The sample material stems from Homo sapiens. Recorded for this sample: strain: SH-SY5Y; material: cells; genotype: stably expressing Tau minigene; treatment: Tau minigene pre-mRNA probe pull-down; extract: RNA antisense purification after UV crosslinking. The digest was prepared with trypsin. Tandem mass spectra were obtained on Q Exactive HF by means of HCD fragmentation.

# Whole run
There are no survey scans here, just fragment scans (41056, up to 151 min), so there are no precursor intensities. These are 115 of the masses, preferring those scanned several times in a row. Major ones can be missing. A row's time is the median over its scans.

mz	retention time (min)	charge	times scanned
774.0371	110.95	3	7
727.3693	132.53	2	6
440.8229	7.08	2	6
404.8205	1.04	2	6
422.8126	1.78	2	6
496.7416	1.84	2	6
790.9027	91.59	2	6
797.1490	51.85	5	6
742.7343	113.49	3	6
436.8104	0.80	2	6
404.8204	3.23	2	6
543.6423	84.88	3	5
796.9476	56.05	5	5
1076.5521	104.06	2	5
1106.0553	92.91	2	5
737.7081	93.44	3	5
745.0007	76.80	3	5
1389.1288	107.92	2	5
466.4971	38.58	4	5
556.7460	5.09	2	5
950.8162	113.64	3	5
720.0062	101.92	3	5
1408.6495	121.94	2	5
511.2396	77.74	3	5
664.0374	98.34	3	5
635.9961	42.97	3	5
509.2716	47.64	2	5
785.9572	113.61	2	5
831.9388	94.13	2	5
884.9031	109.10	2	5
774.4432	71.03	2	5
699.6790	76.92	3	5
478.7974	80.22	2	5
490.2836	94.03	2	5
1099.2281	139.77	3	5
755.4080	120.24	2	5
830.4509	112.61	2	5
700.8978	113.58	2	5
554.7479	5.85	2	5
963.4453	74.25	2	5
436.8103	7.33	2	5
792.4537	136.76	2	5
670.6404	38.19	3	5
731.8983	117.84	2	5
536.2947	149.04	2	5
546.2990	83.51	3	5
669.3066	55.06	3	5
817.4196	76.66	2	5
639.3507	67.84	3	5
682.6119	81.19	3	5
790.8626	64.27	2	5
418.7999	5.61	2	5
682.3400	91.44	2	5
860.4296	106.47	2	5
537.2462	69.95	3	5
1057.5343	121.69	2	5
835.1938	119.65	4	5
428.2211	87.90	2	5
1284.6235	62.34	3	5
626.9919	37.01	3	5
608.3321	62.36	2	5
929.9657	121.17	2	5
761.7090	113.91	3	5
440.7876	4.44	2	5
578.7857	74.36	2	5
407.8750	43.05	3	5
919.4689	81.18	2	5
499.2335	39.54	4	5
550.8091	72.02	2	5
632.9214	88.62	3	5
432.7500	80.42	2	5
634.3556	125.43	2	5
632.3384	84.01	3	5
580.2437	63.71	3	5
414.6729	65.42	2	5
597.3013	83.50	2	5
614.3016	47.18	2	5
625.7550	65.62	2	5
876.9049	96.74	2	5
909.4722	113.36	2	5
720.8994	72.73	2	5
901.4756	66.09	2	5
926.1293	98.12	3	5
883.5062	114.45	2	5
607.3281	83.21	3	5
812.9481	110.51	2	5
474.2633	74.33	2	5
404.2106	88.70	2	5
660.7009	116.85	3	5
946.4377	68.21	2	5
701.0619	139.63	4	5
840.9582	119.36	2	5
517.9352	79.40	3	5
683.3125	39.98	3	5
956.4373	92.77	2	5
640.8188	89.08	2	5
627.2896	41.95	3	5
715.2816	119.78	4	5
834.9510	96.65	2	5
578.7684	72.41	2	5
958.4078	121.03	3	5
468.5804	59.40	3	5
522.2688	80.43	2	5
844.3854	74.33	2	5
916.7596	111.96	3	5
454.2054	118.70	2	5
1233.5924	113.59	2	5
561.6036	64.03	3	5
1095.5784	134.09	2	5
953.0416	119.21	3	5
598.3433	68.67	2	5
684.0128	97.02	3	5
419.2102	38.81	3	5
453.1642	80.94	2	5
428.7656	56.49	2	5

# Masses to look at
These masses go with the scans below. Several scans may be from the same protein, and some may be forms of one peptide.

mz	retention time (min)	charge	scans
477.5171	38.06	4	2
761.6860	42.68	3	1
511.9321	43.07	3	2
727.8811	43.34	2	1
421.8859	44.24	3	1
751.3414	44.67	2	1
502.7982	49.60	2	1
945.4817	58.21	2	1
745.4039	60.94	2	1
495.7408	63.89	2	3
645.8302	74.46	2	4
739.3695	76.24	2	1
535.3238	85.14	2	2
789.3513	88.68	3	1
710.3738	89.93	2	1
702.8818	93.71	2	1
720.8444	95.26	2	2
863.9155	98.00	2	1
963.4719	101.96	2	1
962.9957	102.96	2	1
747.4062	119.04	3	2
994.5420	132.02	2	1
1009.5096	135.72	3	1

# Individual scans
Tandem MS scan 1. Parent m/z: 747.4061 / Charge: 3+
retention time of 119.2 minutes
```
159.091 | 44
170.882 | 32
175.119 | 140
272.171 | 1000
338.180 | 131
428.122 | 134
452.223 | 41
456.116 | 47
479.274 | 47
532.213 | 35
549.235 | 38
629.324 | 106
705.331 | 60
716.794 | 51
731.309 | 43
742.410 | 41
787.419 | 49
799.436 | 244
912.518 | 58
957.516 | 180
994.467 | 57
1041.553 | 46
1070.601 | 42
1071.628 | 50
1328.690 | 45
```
Assigned peaks: 175.119 = y1 +R; 272.171 = y2 +P; 629.324 = y5 +ELD; 742.410 = y6 +I; 799.436 = y7 +G; 912.518 = y8 +L; 1041.553 = y9 +E; 787.419 = b6; 957.516 = b8 +LG; 479.274 = b8++; 1070.601 = b9 +L; 1328.690 = b11 +EE
Candidate: RPFTK[Carbamyl]NLGLEELGIELDPR
Assignment confidence: more likely than not
Alternatives: [Carbamyl]-RPFTKNLGLEELGIELDPR [less likely]
Source protein: Dihydrolipoyl dehydrogenase, mitochondrial (DLD, P09622)

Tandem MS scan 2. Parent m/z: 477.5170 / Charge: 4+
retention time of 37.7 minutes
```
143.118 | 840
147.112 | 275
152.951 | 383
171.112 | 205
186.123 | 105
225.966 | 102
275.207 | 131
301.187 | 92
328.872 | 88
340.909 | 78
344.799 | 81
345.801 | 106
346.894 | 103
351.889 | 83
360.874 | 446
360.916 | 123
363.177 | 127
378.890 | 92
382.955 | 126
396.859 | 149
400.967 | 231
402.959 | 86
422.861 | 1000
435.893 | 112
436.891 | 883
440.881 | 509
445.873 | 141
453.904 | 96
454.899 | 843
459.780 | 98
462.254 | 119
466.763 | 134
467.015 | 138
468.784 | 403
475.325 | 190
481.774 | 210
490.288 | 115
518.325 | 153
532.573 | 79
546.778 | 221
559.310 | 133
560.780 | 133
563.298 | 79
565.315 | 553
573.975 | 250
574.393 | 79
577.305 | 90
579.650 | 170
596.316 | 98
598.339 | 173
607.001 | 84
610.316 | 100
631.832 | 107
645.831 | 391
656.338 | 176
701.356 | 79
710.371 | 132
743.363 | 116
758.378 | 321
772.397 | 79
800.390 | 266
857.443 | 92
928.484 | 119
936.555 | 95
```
Assigned peaks: 147.112 = y1 +K; 275.207 = y2 +K; 475.325 = y4 +TV; 574.393 = y5 +V; 936.555 = y9; 468.784 = y9++; 579.650 = y16+++; 171.112 = b2 +AV; 656.338 = b6; 743.363 = b7 +S; 800.390 = b8 +G; 459.780 = y9-H2O++; 363.177 = b7-H2O++; 758.378 = b15-H2O++; 143.118 = a2; 772.397 = a8
Candidate: AVAREESGK[Carbamyl]PGAHVTVKK
Assignment confidence: more likely than not
Alternatives: AVAREESGKPGAHVTVK[Carbamyl]K [less likely]
Source protein: Heterogeneous nuclear ribonucleoproteins A2/B1 (HNRNPA2B1, P22626)

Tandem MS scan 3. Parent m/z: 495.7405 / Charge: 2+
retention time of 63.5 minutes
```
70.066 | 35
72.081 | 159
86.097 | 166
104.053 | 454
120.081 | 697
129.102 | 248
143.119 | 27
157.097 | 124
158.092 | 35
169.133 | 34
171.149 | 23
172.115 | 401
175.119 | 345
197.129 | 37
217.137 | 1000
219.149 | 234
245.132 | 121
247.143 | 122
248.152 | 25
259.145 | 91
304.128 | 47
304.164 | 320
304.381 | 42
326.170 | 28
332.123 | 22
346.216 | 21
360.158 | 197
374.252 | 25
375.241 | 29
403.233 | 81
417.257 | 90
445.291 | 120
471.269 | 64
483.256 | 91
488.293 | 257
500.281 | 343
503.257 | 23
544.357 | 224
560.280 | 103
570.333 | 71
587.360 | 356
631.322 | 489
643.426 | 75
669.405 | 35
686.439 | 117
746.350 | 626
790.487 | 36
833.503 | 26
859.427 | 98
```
Assigned peaks: 175.119 = y1 +R; 304.164 = y2 +E; 403.233 = y3 +V; 500.281 = y4 +P; 631.322 = y5 +M; 746.350 = y6 +D; 859.427 = y7 +I; 245.132 = b2 +MI; 360.158 = b3 +D; 158.092 = y1-NH3; 483.256 = y4-NH3; 217.137 = a2; 169.133 = internal PV-CO; 197.129 = internal PV; 326.170 = internal PVE; 70.066 = imm P; 72.081 = imm V; 86.097 = imm L/I; 104.053 = imm M
Candidate: MIDMPVER
Assignment confidence: almost certain
Alternatives: none
Source protein: RNA-binding protein with serine-rich domain 1 (RNPS1, Q15287)

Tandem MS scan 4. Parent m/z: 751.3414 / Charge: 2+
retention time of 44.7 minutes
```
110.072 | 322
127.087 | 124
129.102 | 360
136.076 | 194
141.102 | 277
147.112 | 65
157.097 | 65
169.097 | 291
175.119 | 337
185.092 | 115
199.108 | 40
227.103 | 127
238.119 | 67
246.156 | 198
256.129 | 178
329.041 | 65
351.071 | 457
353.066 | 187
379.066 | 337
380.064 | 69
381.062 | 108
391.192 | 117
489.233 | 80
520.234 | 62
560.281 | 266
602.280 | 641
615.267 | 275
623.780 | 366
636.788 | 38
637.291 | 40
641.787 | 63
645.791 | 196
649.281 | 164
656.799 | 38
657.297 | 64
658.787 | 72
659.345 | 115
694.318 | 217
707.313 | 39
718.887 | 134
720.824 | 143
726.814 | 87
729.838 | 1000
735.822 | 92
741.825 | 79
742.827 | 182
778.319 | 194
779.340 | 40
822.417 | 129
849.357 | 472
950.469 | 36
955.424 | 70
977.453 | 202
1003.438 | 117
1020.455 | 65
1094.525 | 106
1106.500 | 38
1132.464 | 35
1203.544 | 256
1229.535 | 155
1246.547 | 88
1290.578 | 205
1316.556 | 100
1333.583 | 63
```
Assigned peaks: no assignments
Candidate: no confident match

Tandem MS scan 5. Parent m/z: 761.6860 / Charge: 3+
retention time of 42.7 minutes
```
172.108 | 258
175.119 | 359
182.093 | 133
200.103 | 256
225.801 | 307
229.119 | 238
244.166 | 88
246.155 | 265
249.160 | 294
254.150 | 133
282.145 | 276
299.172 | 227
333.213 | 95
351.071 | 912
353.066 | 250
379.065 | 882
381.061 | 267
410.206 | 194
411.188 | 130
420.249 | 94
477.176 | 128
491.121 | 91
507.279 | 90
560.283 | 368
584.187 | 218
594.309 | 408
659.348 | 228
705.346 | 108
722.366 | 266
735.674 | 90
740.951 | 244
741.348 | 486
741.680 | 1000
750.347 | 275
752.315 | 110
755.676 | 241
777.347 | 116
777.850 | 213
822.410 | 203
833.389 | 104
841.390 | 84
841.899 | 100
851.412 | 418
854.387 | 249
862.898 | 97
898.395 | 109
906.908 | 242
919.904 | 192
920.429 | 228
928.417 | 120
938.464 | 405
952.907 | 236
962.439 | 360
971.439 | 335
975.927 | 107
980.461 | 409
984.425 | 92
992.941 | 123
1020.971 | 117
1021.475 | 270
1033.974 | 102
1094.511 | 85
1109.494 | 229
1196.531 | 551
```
Assigned peaks: 333.213 = y3 +SVK; 420.249 = y4 +S; 507.279 = y5 +S; 594.309 = y6 +S; 722.366 = y7 +Q; 851.412 = y8 +E; 980.461 = y9 +E; 1109.494 = y10 +E; 1196.531 = y11 +S; 777.347 = y14++ +NDK; 862.898 = y15++ +K[Carbamyl]; 928.417 = y16++ +M; 992.941 = y17++ +E; 200.103 = b2 +QA; 299.172 = b3 +V; 975.927 = b17++; 705.346 = y7-NH3; 833.389 = y8-H2O; 962.439 = y9-H2O; 854.387 = y15-NH3++; 919.904 = y16-NH3++; 984.425 = y17-NH3++; 1033.974 = y18-NH3++; 182.093 = b2-H2O; 282.145 = b3-NH3; 410.206 = b4-H2O; 411.188 = b4-NH3; 172.108 = a2; 755.676 = precursor-H2O+++; 777.850 = y14++ 13C
Candidate: QAVEMK[Carbamyl]NDKSEEEQSSSSVK
Assignment confidence: more likely than not
Alternatives: QAVEMKNDK[Carbamyl]SEEEQSSSSVK [less likely]
Source protein: Heterogeneous nuclear ribonucleoproteins C1/C2 (HNRNPC, P07910)

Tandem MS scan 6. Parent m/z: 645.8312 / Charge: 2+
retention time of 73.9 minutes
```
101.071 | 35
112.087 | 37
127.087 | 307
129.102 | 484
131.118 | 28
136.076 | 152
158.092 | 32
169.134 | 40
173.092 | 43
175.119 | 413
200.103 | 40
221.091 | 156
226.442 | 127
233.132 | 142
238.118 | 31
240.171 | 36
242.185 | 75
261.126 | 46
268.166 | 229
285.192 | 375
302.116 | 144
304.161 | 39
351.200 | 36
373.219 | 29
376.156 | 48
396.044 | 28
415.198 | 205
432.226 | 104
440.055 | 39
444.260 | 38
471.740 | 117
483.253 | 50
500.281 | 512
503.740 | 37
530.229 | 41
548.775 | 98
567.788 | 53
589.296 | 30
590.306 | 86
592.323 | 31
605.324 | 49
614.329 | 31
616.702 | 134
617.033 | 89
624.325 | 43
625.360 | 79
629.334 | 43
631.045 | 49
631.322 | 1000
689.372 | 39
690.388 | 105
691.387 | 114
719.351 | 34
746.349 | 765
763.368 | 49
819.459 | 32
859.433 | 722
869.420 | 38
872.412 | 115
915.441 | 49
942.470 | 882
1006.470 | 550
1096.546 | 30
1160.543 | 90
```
Compared with scan 3, the neutral mass is about 300.18 Da heavier. Shared peaks include scan 3's y1, y2, y4, y5, y6 and y7.
Assigned peaks: 175.119 = y1 +R; 304.161 = y2 +E; 500.281 = y4 +PV; 631.322 = y5 +M; 746.349 = y6 +D; 859.433 = y7 +I; 1006.470 = y8 +M[Oxidation]; 503.740 = y8++; 285.192 = b2 +IK[Carbamyl]; 432.226 = b3 +M[Oxidation]; 158.092 = y1-NH3; 483.253 = y4-NH3; 942.470 = y8-CH4SO; 471.740 = y8-CH4SO++; 1160.543 = y9-NH3; 268.166 = b2-NH3; 415.198 = b3-NH3; 233.132 = internal M[Oxidation]I-CO; 261.126 = internal M[Oxidation]I; 376.156 = internal M[Oxidation]ID; 112.087 = imm R-NH3
Candidate: IK[Carbamyl]M[Oxidation]IDMPVER
Assignment confidence: highly likely
Alternatives: none
Source protein: RNA-binding protein with serine-rich domain 1 (RNPS1, Q15287)

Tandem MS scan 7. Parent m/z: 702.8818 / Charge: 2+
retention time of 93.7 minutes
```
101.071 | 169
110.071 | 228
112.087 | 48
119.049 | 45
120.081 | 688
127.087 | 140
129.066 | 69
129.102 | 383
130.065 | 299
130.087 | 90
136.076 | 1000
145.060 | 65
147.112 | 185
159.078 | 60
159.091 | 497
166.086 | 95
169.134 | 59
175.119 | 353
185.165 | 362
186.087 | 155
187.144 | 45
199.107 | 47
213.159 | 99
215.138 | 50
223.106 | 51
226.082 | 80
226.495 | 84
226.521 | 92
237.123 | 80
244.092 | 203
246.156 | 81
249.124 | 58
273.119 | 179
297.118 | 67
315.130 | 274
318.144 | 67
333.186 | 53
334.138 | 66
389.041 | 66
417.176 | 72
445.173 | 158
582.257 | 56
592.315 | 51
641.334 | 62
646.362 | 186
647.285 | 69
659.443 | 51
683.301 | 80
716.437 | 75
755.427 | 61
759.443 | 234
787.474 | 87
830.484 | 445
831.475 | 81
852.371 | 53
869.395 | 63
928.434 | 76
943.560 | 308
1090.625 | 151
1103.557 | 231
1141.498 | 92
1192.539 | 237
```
Assigned peaks: 175.119 = y1 +R; 246.156 = y2 +A; 646.362 = y5 +TQK[Carbamyl]; 759.443 = y6 +L; 830.484 = y7 +A; 943.560 = y8 +L; 1090.625 = y9 +F; 244.092 = b2 +QD; 315.130 = b3 +A; 226.082 = b2-H2O; 297.118 = b3-H2O; 445.173 = b4-NH3; 101.071 = a1; 334.138 = internal DAF; 112.087 = imm R-NH3; 120.081 = imm F
Candidate: QDAFLALTQK[Carbamyl]AR
Assignment confidence: highly likely
Alternatives: none
Source protein: Leucine--tRNA ligase, mitochondrial (LARS2, Q15031)

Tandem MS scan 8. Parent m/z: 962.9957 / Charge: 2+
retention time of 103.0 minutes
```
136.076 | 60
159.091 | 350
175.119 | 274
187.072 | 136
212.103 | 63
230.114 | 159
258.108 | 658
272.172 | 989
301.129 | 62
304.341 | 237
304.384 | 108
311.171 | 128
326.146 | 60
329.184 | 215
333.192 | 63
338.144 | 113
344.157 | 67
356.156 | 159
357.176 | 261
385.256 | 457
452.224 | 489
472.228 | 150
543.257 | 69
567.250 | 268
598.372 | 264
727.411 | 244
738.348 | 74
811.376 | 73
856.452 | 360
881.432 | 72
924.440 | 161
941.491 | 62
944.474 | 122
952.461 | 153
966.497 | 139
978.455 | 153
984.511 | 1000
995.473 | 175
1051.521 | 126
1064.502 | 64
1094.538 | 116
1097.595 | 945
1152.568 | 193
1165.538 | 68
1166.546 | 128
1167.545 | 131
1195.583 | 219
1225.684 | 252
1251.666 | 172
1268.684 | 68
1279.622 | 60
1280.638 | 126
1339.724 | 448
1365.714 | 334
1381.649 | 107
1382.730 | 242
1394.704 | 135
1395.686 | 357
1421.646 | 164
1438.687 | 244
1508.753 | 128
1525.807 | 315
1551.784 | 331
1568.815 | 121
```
Assigned peaks: 175.119 = y1 +R; 272.172 = y2 +P; 385.256 = y3 +I; 598.372 = y5 +NV; 727.411 = y6 +E; 856.452 = y7 +E; 984.511 = y8 +Q; 1097.595 = y9 +I; 1268.684 = y10 +K[Carbamyl]; 1382.730 = y11 +N; 1568.815 = y12 +W; 187.072 = b2 +AD; 258.108 = b3 +A; 357.176 = b4 +V; 543.257 = b5 +W; 941.491 = b8 +NK[Carbamyl]I; 966.497 = y8-H2O; 1251.666 = y10-NH3; 1365.714 = y11-NH3; 1551.784 = y12-NH3; 811.376 = b7-NH3; 1051.521 = b9-H2O; 230.114 = a3; 329.184 = a4; 301.129 = internal WN; 472.228 = internal WNK[Carbamyl]; 159.091 = imm W
Candidate: ADAVWNK[Carbamyl]IQEENVIPR
Assignment confidence: highly likely
Alternatives: none
Source protein: Leucine-rich PPR motif-containing protein, mitochondrial (LRPPRC, P42704)

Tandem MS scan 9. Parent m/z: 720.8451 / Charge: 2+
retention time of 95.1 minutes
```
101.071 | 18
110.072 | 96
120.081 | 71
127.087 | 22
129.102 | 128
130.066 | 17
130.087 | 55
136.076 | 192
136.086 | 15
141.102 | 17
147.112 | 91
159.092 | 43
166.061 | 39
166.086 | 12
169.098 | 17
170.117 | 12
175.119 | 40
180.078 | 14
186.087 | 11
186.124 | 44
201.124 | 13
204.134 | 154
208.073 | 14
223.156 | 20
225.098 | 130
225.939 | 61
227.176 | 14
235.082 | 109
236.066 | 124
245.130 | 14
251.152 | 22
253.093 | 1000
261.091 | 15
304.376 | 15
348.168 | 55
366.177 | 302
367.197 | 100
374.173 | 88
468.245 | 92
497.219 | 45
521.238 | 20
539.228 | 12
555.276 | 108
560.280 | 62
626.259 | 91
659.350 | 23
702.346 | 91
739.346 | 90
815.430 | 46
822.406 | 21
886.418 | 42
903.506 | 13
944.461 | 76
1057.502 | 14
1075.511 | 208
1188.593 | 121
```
Assigned peaks: 147.112 = y1 +K; 204.134 = y2 +G; 367.197 = y3 +Y; 468.245 = y4 +T; 555.276 = y5 +S; 702.346 = y6 +F; 815.430 = y7 +I; 1075.511 = y9 +ME; 1188.593 = y10 +I; 253.093 = b2 +DH; 366.177 = b3 +I; 497.219 = b4 +M; 626.259 = b5 +E; 739.346 = b6 +I; 886.418 = b7 +F; 129.102 = y1-H2O; 130.087 = y1-NH3; 186.124 = y2-H2O; 1057.502 = y9-H2O; 235.082 = b2-H2O; 348.168 = b3-H2O; 225.098 = a2; 223.156 = internal HI-CO; 245.130 = internal IM; 251.152 = internal HI; 261.091 = internal ME; 374.173 = internal IME; 521.238 = internal MEIF; 110.072 = imm H; 120.081 = imm F; 136.076 = imm Y
Candidate: DHIMEIFSTYGK
Assignment confidence: almost certain
Alternatives: none
Source protein: RNA-binding protein with serine-rich domain 1 (RNPS1, Q15287)

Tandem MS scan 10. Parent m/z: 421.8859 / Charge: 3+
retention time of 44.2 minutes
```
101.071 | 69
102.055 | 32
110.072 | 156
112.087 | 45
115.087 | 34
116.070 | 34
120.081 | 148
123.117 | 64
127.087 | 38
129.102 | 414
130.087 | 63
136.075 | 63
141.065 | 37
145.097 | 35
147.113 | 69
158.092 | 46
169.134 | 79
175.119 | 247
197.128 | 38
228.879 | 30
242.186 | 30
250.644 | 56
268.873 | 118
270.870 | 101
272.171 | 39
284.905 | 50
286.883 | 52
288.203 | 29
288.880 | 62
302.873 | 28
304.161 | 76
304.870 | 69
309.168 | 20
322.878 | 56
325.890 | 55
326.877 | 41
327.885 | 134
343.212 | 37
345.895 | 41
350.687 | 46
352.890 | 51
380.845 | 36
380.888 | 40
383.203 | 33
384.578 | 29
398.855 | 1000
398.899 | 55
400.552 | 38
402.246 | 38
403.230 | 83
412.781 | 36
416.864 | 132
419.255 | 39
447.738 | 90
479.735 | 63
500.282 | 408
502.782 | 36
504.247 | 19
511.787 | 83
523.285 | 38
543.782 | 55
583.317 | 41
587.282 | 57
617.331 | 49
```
Against scan 6, the neutral mass is about 27.01 Da lighter. Shared peaks include that scan's y1, y2 and y4.
Assigned peaks: 175.119 = y1 +R; 304.161 = y2 +E; 403.230 = y3 +V; 500.282 = y4 +P; 250.644 = y4++; 242.186 = b2 +IK; 617.331 = b5 +M[Oxidation]ID; 309.168 = b5++; 158.092 = y1-NH3; 583.317 = y5-CH4SO; 400.552 = precursor-CH4SO+++; 102.055 = imm E; 112.087 = imm R-NH3
Candidate: IKM[Oxidation]IDM[Oxidation]PVER
Assignment confidence: almost certain
Alternatives: none
Source protein: RNA-binding protein with serine-rich domain 1 (RNPS1, Q15287)

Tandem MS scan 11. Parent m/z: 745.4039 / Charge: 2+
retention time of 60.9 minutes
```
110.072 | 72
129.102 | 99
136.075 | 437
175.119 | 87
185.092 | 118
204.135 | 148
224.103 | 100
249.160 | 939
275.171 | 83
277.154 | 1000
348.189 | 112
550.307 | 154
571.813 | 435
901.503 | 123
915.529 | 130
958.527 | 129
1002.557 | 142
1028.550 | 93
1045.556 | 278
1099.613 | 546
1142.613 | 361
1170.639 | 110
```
Assigned peaks: 204.135 = y2 +GK; 275.171 = y3 +A; 901.503 = y9; 958.527 = y10 +G; 1045.556 = y11 +S; 1142.613 = y12 +P; 571.813 = y12++; 277.154 = b2 +YL; 348.189 = b3 +A; 129.102 = y1-H2O; 1028.550 = y11-NH3; 249.160 = a2; 185.092 = internal PS; 136.075 = imm Y
Candidate: YLAPSGPSGTLK[Carbamyl]AGK
Assignment confidence: highly likely
Alternatives: none
Source protein: Fascin (FSCN1, Q16658)

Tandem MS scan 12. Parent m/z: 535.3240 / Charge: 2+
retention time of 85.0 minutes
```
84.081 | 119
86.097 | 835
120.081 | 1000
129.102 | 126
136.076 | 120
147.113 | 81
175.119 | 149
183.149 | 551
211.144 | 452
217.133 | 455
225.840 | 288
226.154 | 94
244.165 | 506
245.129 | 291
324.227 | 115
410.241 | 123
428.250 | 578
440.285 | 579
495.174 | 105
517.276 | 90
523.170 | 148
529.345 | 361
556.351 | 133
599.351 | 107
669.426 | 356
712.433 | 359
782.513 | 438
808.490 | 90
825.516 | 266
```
Assigned peaks: 147.113 = y1 +K; 244.165 = y2 +P; 428.250 = y4 +PS; 599.351 = y5 +K[Carbamyl]; 712.433 = y6 +L; 825.516 = y7 +L; 245.129 = b2 +FP; 129.102 = y1-H2O; 226.154 = y2-H2O; 410.241 = y4-H2O; 808.490 = y7-NH3; 217.133 = a2; 183.149 = internal PL-CO; 211.144 = internal PL; 324.227 = internal PLL; 84.081 = imm K-NH3; 86.097 = imm L/I; 120.081 = imm F
Candidate: FPLLK[Carbamyl]PSPK
Assignment confidence: more likely than not
Alternatives: [Carbamyl]-FPLLKPSPK [less likely]
Source protein: Isoleucine--tRNA ligase, mitochondrial (IARS2, Q9NSE4)

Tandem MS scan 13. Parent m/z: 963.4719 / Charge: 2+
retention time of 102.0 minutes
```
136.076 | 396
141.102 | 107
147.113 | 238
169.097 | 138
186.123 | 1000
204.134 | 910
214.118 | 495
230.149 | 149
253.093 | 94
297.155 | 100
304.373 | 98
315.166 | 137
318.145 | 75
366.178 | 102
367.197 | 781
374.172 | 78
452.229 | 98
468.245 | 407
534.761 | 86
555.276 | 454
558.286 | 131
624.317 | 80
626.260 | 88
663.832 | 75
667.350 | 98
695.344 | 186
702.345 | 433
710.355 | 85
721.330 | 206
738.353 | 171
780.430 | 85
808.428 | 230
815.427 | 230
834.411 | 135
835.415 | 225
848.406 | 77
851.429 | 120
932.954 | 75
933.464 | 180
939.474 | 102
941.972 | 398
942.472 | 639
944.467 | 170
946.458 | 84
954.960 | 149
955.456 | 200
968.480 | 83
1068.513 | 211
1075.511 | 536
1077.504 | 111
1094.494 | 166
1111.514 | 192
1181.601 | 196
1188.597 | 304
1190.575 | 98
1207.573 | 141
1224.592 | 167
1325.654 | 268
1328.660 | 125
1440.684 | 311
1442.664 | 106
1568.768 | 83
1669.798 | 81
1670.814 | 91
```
Compared with scan 9, the neutral mass is about 485.25 Da heavier. The peaks in common include scan 9's y2, y3, y4, y5, y6, y7, y9 and y10. Shifted by that mass: scan 9's b2 to 738.353 (b6 here), b3 to 851.429 (b7 here), b5 to 1111.514 (b9 here), b6 to 1224.592 (b10 here).
Assigned peaks: 147.113 = y1 +K; 204.134 = y2 +G; 367.197 = y3 +Y; 468.245 = y4 +T; 555.276 = y5 +S; 702.345 = y6 +F; 815.427 = y7 +I; 944.467 = y8 +E; 1075.511 = y9 +M; 1188.597 = y10 +I; 1325.654 = y11 +H; 1440.684 = y12 +D; 214.118 = b2 +NV; 315.166 = b3 +T; 738.353 = b6 +K[Carbamyl]DH; 851.429 = b7 +I; 1111.514 = b9 +ME; 1224.592 = b10 +I; 848.406 = y14-NH3++; 297.155 = b3-H2O; 721.330 = b6-NH3; 834.411 = b7-NH3; 1094.494 = b9-NH3; 1207.573 = b10-NH3; 186.123 = a2; 710.355 = a6; 954.960 = precursor-NH3++; 253.093 = internal DH; 366.178 = internal DHI; 374.172 = internal IME; 136.076 = imm Y; 955.456 = precursor-NH3++ 13C
Candidate: NVTK[Carbamyl]DHIMEIFSTYGK
Assignment confidence: highly likely
Alternatives: none
Source protein: RNA-binding protein with serine-rich domain 1 (RNPS1, Q15287)

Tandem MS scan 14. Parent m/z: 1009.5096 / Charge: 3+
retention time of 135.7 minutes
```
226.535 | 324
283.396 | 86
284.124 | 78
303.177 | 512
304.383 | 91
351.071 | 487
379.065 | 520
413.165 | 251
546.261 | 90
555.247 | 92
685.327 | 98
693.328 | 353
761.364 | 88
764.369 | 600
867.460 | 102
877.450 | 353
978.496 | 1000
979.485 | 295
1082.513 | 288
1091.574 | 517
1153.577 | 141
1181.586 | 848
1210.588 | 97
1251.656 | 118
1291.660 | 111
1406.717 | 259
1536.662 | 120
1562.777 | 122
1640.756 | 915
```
Assigned peaks: 303.177 = y2 +QR; 546.261 = y4 +QD; 693.328 = y5 +F; 764.369 = y6 +A; 877.450 = y7 +L; 978.496 = y8 +T; 1091.574 = y9 +I; 1406.717 = y12 +DSL; 284.124 = b3 +PAD; 413.165 = b4 +E; 1082.513 = b10; 1181.586 = b11 +V; 761.364 = b14++ +PWG; 1153.577 = a11
Candidate: PADEIAVDRDVPWGVDSLITLAFQDQR
Assignment confidence: almost certain
Alternatives: none
Source protein: Fascin (FSCN1, Q16658)

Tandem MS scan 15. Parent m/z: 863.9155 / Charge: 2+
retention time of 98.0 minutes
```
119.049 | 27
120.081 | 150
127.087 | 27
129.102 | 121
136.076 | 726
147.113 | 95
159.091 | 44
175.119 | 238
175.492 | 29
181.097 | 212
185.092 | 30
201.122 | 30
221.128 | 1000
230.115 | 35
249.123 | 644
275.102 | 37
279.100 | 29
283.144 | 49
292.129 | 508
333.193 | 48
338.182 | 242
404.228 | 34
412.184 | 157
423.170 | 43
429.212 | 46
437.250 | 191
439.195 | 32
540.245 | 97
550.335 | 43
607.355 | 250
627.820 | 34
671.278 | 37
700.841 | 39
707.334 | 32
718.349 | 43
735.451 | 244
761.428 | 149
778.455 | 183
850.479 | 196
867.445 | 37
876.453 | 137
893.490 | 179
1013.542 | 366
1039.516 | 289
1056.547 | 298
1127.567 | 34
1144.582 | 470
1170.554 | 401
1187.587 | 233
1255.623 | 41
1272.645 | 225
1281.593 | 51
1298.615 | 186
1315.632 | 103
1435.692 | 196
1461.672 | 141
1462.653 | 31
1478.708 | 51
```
Assigned peaks: 175.119 = y1 +R; 338.182 = y2 +Y; 437.250 = y3 +V; 550.335 = y4 +L; 607.355 = y5 +G; 778.455 = y6 +K[Carbamyl]; 893.490 = y7 +D; 1056.547 = y8 +Y; 1187.587 = y9 +M; 1315.632 = y10 +Q; 1478.708 = y11 +Y; 249.123 = b2 +TF; 412.184 = b3 +Y; 540.245 = b4 +Q; 671.278 = b5 +M; 761.428 = y6-NH3; 876.453 = y7-NH3; 1039.516 = y8-NH3; 1170.554 = y9-NH3; 1298.615 = y10-NH3; 1461.672 = y11-NH3; 221.128 = a2; 279.100 = internal YD; 292.129 = internal YQ; 423.170 = internal YQM; 439.195 = internal FYQ; 120.081 = imm F; 136.076 = imm Y
Candidate: TFYQMYDK[Carbamyl]GLVYR
Assignment confidence: highly likely
Alternatives: none
Source protein: Isoleucine--tRNA ligase, mitochondrial (IARS2, Q9NSE4)

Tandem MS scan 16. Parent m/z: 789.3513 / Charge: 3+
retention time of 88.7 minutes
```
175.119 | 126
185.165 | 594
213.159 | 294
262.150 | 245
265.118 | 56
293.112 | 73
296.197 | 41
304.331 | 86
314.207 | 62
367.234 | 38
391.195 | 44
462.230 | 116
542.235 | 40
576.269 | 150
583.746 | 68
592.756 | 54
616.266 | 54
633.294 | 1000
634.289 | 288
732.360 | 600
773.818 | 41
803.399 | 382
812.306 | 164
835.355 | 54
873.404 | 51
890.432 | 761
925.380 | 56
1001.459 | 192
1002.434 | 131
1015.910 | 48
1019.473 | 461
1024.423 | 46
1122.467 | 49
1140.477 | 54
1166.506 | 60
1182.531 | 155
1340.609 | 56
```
Assigned peaks: no assignments
Candidate: no confident match

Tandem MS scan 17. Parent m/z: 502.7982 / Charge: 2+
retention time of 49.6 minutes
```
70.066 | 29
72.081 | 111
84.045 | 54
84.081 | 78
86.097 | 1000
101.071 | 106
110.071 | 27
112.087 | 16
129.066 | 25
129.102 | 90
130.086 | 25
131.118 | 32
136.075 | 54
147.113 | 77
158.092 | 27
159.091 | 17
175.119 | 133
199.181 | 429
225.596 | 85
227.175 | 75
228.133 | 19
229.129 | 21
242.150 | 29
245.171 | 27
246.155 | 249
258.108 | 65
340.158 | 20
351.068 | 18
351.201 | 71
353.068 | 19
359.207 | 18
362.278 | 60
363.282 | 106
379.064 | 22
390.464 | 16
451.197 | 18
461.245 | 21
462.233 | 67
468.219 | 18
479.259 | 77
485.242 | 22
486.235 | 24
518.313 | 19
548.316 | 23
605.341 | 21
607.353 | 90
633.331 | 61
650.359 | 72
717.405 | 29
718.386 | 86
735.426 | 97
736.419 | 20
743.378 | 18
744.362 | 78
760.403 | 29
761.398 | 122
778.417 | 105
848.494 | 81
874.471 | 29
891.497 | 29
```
Assigned peaks: 147.113 = y1 +K; 351.201 = y3 +GF; 479.259 = y4 +Q; 650.359 = y5 +K[Carbamyl]; 778.417 = y6 +Q; 891.497 = y7 +L; 227.175 = b2 +IL; 129.102 = y1-H2O; 130.086 = y1-NH3; 462.233 = y4-NH3; 633.331 = y5-NH3; 761.398 = y6-NH3; 874.471 = y7-NH3; 199.181 = a2; 242.150 = internal LQ; 485.242 = internal QK[Carbamyl]QG; 84.045 = imm Q-NH3; 84.081 = imm K-NH3; 86.097 = imm L/I; 101.071 = imm Q
Candidate: ILQK[Carbamyl]QGFK
Assignment confidence: highly likely
Alternatives: none
Source protein: Dihydrolipoyl dehydrogenase, mitochondrial (DLD, P09622)

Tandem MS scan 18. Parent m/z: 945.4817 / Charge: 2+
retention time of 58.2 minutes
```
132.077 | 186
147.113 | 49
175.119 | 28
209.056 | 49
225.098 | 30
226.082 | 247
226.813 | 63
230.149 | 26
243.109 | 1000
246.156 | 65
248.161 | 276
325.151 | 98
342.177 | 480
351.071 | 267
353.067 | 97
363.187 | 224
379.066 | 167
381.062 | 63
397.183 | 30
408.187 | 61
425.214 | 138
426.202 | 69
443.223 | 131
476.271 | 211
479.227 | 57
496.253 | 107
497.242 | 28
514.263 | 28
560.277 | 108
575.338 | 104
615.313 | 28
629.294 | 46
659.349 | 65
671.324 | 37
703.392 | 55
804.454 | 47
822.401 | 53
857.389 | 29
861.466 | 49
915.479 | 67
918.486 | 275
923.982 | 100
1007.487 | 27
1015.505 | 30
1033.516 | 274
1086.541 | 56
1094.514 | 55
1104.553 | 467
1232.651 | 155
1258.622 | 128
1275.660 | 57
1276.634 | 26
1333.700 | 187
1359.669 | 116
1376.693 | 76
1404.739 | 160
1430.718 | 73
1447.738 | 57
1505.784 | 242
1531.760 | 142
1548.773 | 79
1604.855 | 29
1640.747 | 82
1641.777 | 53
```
Assigned peaks: 147.113 = y1 +K; 248.161 = y2 +T; 363.187 = y3 +D; 476.271 = y4 +I; 575.338 = y5 +V; 703.392 = y6 +Q; 804.454 = y7 +T; 861.466 = y8 +G; 918.486 = y9 +G; 1033.516 = y10 +D; 1104.553 = y11 +A; 1275.660 = y12 +K[Carbamyl]; 1376.693 = y13 +T; 1447.738 = y14 +A; 1548.773 = y15 +T; 243.109 = b2 +NQ; 342.177 = b3 +V; 443.223 = b4 +T; 514.263 = b5 +A; 615.313 = b6 +T; 230.149 = y2-H2O; 1015.505 = y10-H2O; 1086.541 = y11-H2O; 1258.622 = y12-NH3; 1359.669 = y13-NH3; 1430.718 = y14-NH3; 1531.760 = y15-NH3; 225.098 = b2-H2O; 226.082 = b2-NH3; 325.151 = b3-NH3; 425.214 = b4-H2O; 426.202 = b4-NH3; 496.253 = b5-H2O; 497.242 = b5-NH3
Candidate: NQVTATK[Carbamyl]ADGGTQVIDTK
Assignment confidence: highly likely
Alternatives: none
Source protein: Dihydrolipoyl dehydrogenase, mitochondrial (DLD, P09622)

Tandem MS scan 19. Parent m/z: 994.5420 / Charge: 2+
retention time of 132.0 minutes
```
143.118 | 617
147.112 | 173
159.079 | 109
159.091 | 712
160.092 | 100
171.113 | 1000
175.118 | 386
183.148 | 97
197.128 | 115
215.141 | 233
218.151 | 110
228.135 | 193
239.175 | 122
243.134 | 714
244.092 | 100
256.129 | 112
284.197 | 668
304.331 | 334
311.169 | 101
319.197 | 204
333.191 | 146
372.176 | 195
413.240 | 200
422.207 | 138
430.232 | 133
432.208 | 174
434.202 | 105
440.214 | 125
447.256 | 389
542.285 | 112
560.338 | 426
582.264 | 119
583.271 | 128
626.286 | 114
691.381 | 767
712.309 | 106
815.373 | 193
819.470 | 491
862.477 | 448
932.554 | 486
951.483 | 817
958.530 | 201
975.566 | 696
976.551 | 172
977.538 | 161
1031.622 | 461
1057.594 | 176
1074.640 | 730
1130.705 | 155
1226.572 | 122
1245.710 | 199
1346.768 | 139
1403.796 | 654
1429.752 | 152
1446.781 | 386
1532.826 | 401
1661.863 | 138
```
Assigned peaks: no assignments
Candidate: unknown

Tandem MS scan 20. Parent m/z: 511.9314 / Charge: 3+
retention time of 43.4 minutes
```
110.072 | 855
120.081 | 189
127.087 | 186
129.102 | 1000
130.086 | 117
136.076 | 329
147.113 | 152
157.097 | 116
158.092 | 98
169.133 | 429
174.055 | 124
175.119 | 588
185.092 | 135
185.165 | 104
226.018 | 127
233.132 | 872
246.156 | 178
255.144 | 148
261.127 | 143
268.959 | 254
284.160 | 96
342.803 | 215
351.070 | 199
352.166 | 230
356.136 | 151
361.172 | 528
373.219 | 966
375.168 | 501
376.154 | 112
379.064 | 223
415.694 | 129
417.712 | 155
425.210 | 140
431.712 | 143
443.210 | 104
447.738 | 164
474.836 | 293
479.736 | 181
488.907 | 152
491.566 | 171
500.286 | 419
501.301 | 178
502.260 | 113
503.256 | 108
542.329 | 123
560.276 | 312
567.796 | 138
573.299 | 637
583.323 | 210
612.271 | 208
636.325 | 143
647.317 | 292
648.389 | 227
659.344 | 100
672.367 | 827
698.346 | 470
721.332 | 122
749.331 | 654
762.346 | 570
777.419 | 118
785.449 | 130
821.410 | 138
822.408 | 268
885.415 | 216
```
Assigned peaks: 175.119 = y1 +R; 373.219 = y3 +TP; 502.260 = y4 +E; 573.299 = y5 +A; 672.367 = y6 +V; 785.449 = y7 +I; 612.271 = b6; 749.331 = b7 +H; 375.168 = b7++; 431.712 = b8++ +I; 158.092 = y1-NH3; 255.144 = y2-NH3; 721.332 = a7; 110.072 = imm H
Candidate: EDRPGGHIVAETPR
Assignment confidence: almost certain
Alternatives: none
Source protein: Serine/arginine repetitive matrix protein 3 (SRRM3, A6NNA2)

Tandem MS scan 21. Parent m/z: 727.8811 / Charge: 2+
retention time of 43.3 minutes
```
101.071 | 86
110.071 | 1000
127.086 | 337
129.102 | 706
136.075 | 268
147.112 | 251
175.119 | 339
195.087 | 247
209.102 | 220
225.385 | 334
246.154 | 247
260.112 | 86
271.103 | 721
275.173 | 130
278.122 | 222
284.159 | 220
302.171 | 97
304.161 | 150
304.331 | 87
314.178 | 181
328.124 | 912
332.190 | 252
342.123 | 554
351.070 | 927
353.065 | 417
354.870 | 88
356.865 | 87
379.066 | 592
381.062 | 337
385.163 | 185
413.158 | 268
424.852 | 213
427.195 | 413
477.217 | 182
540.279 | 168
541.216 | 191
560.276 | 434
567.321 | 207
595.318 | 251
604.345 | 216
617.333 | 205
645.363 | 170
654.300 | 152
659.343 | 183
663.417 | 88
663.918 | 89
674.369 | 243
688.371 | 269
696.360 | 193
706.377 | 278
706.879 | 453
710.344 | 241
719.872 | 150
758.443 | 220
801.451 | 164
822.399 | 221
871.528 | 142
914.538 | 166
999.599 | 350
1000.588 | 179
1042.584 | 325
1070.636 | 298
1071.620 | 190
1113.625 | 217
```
Assigned peaks: 147.112 = y1 +K; 275.173 = y3 +GA; 332.190 = y4 +G; 617.333 = y7 +GGK[Carbamyl]; 688.371 = y8 +A; 801.451 = y9 +I; 914.538 = y10 +I; 1042.584 = y12 +GA; 1113.625 = y13 +A; 342.123 = b3 +M[Oxidation]GH; 413.158 = b4 +A; 541.216 = b6 +GA; 654.300 = b7 +I; 129.102 = y1-H2O; 314.178 = y4-H2O; 278.122 = b3-CH4SO; 477.217 = b6-CH4SO; 385.163 = a4; 110.071 = imm H
Candidate: M[Oxidation]GHAGAIIAGGK[Carbamyl]GGAK
Assignment confidence: highly likely
Alternatives: none
Source protein: Succinate--CoA ligase [ADP/GDP-forming] subunit alpha, mitochondrial (SUCLG1, P53597)

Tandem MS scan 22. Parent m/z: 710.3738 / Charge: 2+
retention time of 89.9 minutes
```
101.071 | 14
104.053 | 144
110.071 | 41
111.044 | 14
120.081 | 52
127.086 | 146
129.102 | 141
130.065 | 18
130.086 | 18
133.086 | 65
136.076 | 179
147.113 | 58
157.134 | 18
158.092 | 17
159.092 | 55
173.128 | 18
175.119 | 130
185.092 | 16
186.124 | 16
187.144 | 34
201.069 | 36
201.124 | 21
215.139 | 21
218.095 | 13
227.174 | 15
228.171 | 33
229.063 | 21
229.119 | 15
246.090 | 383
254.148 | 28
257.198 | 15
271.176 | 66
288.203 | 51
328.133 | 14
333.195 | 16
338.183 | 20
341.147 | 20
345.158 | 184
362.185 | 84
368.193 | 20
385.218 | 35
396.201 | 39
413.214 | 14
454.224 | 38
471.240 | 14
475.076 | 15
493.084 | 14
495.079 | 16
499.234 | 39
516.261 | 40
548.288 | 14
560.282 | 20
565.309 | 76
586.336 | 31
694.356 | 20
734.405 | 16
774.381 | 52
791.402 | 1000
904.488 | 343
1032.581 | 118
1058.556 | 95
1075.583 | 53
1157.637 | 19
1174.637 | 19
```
Assigned peaks: 175.119 = y1 +R; 338.183 = y2 +Y; 565.309 = y4 +NI; 694.356 = y5 +E; 791.402 = y6 +P; 396.201 = y6++; 904.488 = y7 +I; 1075.583 = y8 +K[Carbamyl]; 1174.637 = y9 +V; 246.090 = b2 +MN; 345.158 = b3 +V; 516.261 = b4 +K[Carbamyl]; 158.092 = y1-NH3; 548.288 = y4-NH3; 774.381 = y6-NH3; 1058.556 = y8-NH3; 1157.637 = y9-NH3; 229.063 = b2-NH3; 328.133 = b3-NH3; 499.234 = b4-NH3; 218.095 = a2; 271.176 = internal VK[Carbamyl]; 341.147 = internal PEN; 385.218 = internal NVK[Carbamyl]; 104.053 = imm M; 136.076 = imm Y
Candidate: MNVK[Carbamyl]IPENIYR
Assignment confidence: highly likely
Alternatives: none
Source protein: Leucine-rich PPR motif-containing protein, mitochondrial (LRPPRC, P42704)

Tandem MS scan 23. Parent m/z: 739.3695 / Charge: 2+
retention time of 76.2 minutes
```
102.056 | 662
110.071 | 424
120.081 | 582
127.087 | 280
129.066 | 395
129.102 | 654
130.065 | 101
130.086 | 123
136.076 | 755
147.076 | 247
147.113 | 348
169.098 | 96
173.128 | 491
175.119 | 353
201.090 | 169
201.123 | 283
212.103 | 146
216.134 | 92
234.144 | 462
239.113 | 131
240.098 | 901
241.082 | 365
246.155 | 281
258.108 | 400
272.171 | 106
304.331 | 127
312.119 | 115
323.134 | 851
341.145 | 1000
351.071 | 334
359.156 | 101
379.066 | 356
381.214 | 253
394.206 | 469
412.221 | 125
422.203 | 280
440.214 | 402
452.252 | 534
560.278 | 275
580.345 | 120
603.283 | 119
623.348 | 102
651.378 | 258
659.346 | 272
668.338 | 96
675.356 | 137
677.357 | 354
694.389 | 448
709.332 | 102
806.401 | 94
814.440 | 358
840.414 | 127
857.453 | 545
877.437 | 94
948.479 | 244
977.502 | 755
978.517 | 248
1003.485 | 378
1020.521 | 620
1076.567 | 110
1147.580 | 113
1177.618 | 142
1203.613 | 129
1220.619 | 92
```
Assigned peaks: 147.113 = y1 +K; 234.144 = y2 +S; 381.214 = y3 +F; 452.252 = y4 +A; 623.348 = y5 +K[Carbamyl]; 694.389 = y6 +A; 857.453 = y7 +Y; 1020.521 = y8 +Y; 258.108 = b2 +EQ; 359.156 = b3 +T; 129.102 = y1-H2O; 130.086 = y1-NH3; 216.134 = y2-H2O; 677.357 = y6-NH3; 1003.485 = y8-NH3; 1203.613 = y10-NH3; 240.098 = b2-H2O; 241.082 = b2-NH3; 341.145 = b3-H2O; 440.214 = b4-H2O; 603.283 = b5-H2O; 102.056 = a1; 173.128 = internal TV-CO; 201.123 = internal TV; 120.081 = imm F; 136.076 = imm Y
Candidate: EQTVYYAK[Carbamyl]AFSK
Assignment confidence: highly likely
Alternatives: none
Source protein: Mitochondrial-processing peptidase subunit beta (PMPCB, O75439)

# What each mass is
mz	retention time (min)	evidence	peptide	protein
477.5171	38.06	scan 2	AVAREESGK[Carbamyl]PGAHVTVKK (site uncertain)	HNRNPA2B1
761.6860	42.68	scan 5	QAVEMK[Carbamyl]NDKSEEEQSSSSVK (site uncertain)	HNRNPC
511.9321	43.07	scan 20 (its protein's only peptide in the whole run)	EDRPGGHIVAETPR	SRRM3 (rests on one peptide)
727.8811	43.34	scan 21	M[Oxidation]GHAGAIIAGGK[Carbamyl]GGAK	SUCLG1
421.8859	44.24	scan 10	IKM[Oxidation]IDM[Oxidation]PVER	RNPS1
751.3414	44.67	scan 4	unknown	-
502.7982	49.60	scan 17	ILQK[Carbamyl]QGFK	DLD
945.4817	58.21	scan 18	NQVTATK[Carbamyl]ADGGTQVIDTK	DLD
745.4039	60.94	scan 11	YLAPSGPSGTLK[Carbamyl]AGK	FSCN1
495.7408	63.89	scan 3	MIDMPVER	RNPS1
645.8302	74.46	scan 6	IK[Carbamyl]M[Oxidation]IDMPVER	RNPS1
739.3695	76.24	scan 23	EQTVYYAK[Carbamyl]AFSK	PMPCB
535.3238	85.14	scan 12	FPLLK[Carbamyl]PSPK (site uncertain)	IARS2
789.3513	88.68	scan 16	unknown	-
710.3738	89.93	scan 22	MNVK[Carbamyl]IPENIYR	LRPPRC
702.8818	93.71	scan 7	QDAFLALTQK[Carbamyl]AR	LARS2
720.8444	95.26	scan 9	DHIMEIFSTYGK	RNPS1
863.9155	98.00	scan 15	TFYQMYDK[Carbamyl]GLVYR	IARS2
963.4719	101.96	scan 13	NVTK[Carbamyl]DHIMEIFSTYGK	RNPS1
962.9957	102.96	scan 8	ADAVWNK[Carbamyl]IQEENVIPR	LRPPRC
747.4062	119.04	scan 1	RPFTK[Carbamyl]NLGLEELGIELDPR (site uncertain)	DLD
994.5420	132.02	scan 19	unknown	-
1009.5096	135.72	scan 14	PADEIAVDRDVPWGVDSLITLAFQDQR	FSCN1

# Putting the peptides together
- Scans 1, 17 and 18: 3 peptides of Dihydrolipoyl dehydrogenase, mitochondrial (DLD, P09622). These scans cover residues 160-177, 264-271 and 316-334 of its 509 residues.
- Scans 3, 6, 9, 10 and 13: 4 peptides of RNA-binding protein with serine-rich domain 1 (RNPS1, Q15287). These scans cover residues 171-196 of its 305 residues.
- Scans 8 and 22: 2 peptides of Leucine-rich PPR motif-containing protein, mitochondrial (LRPPRC, P42704). These scans cover residues 614-624 and 974-989 of its 1394 residues.
- Scans 11 and 14: 2 peptides of Fascin (FSCN1, Q16658). These scans cover residues 159-185 and 230-244 of its 493 residues.
- Scans 12 and 15: 2 peptides of Isoleucine--tRNA ligase, mitochondrial (IARS2, Q9NSE4). These scans cover residues 226-238 and 273-281 of its 1012 residues.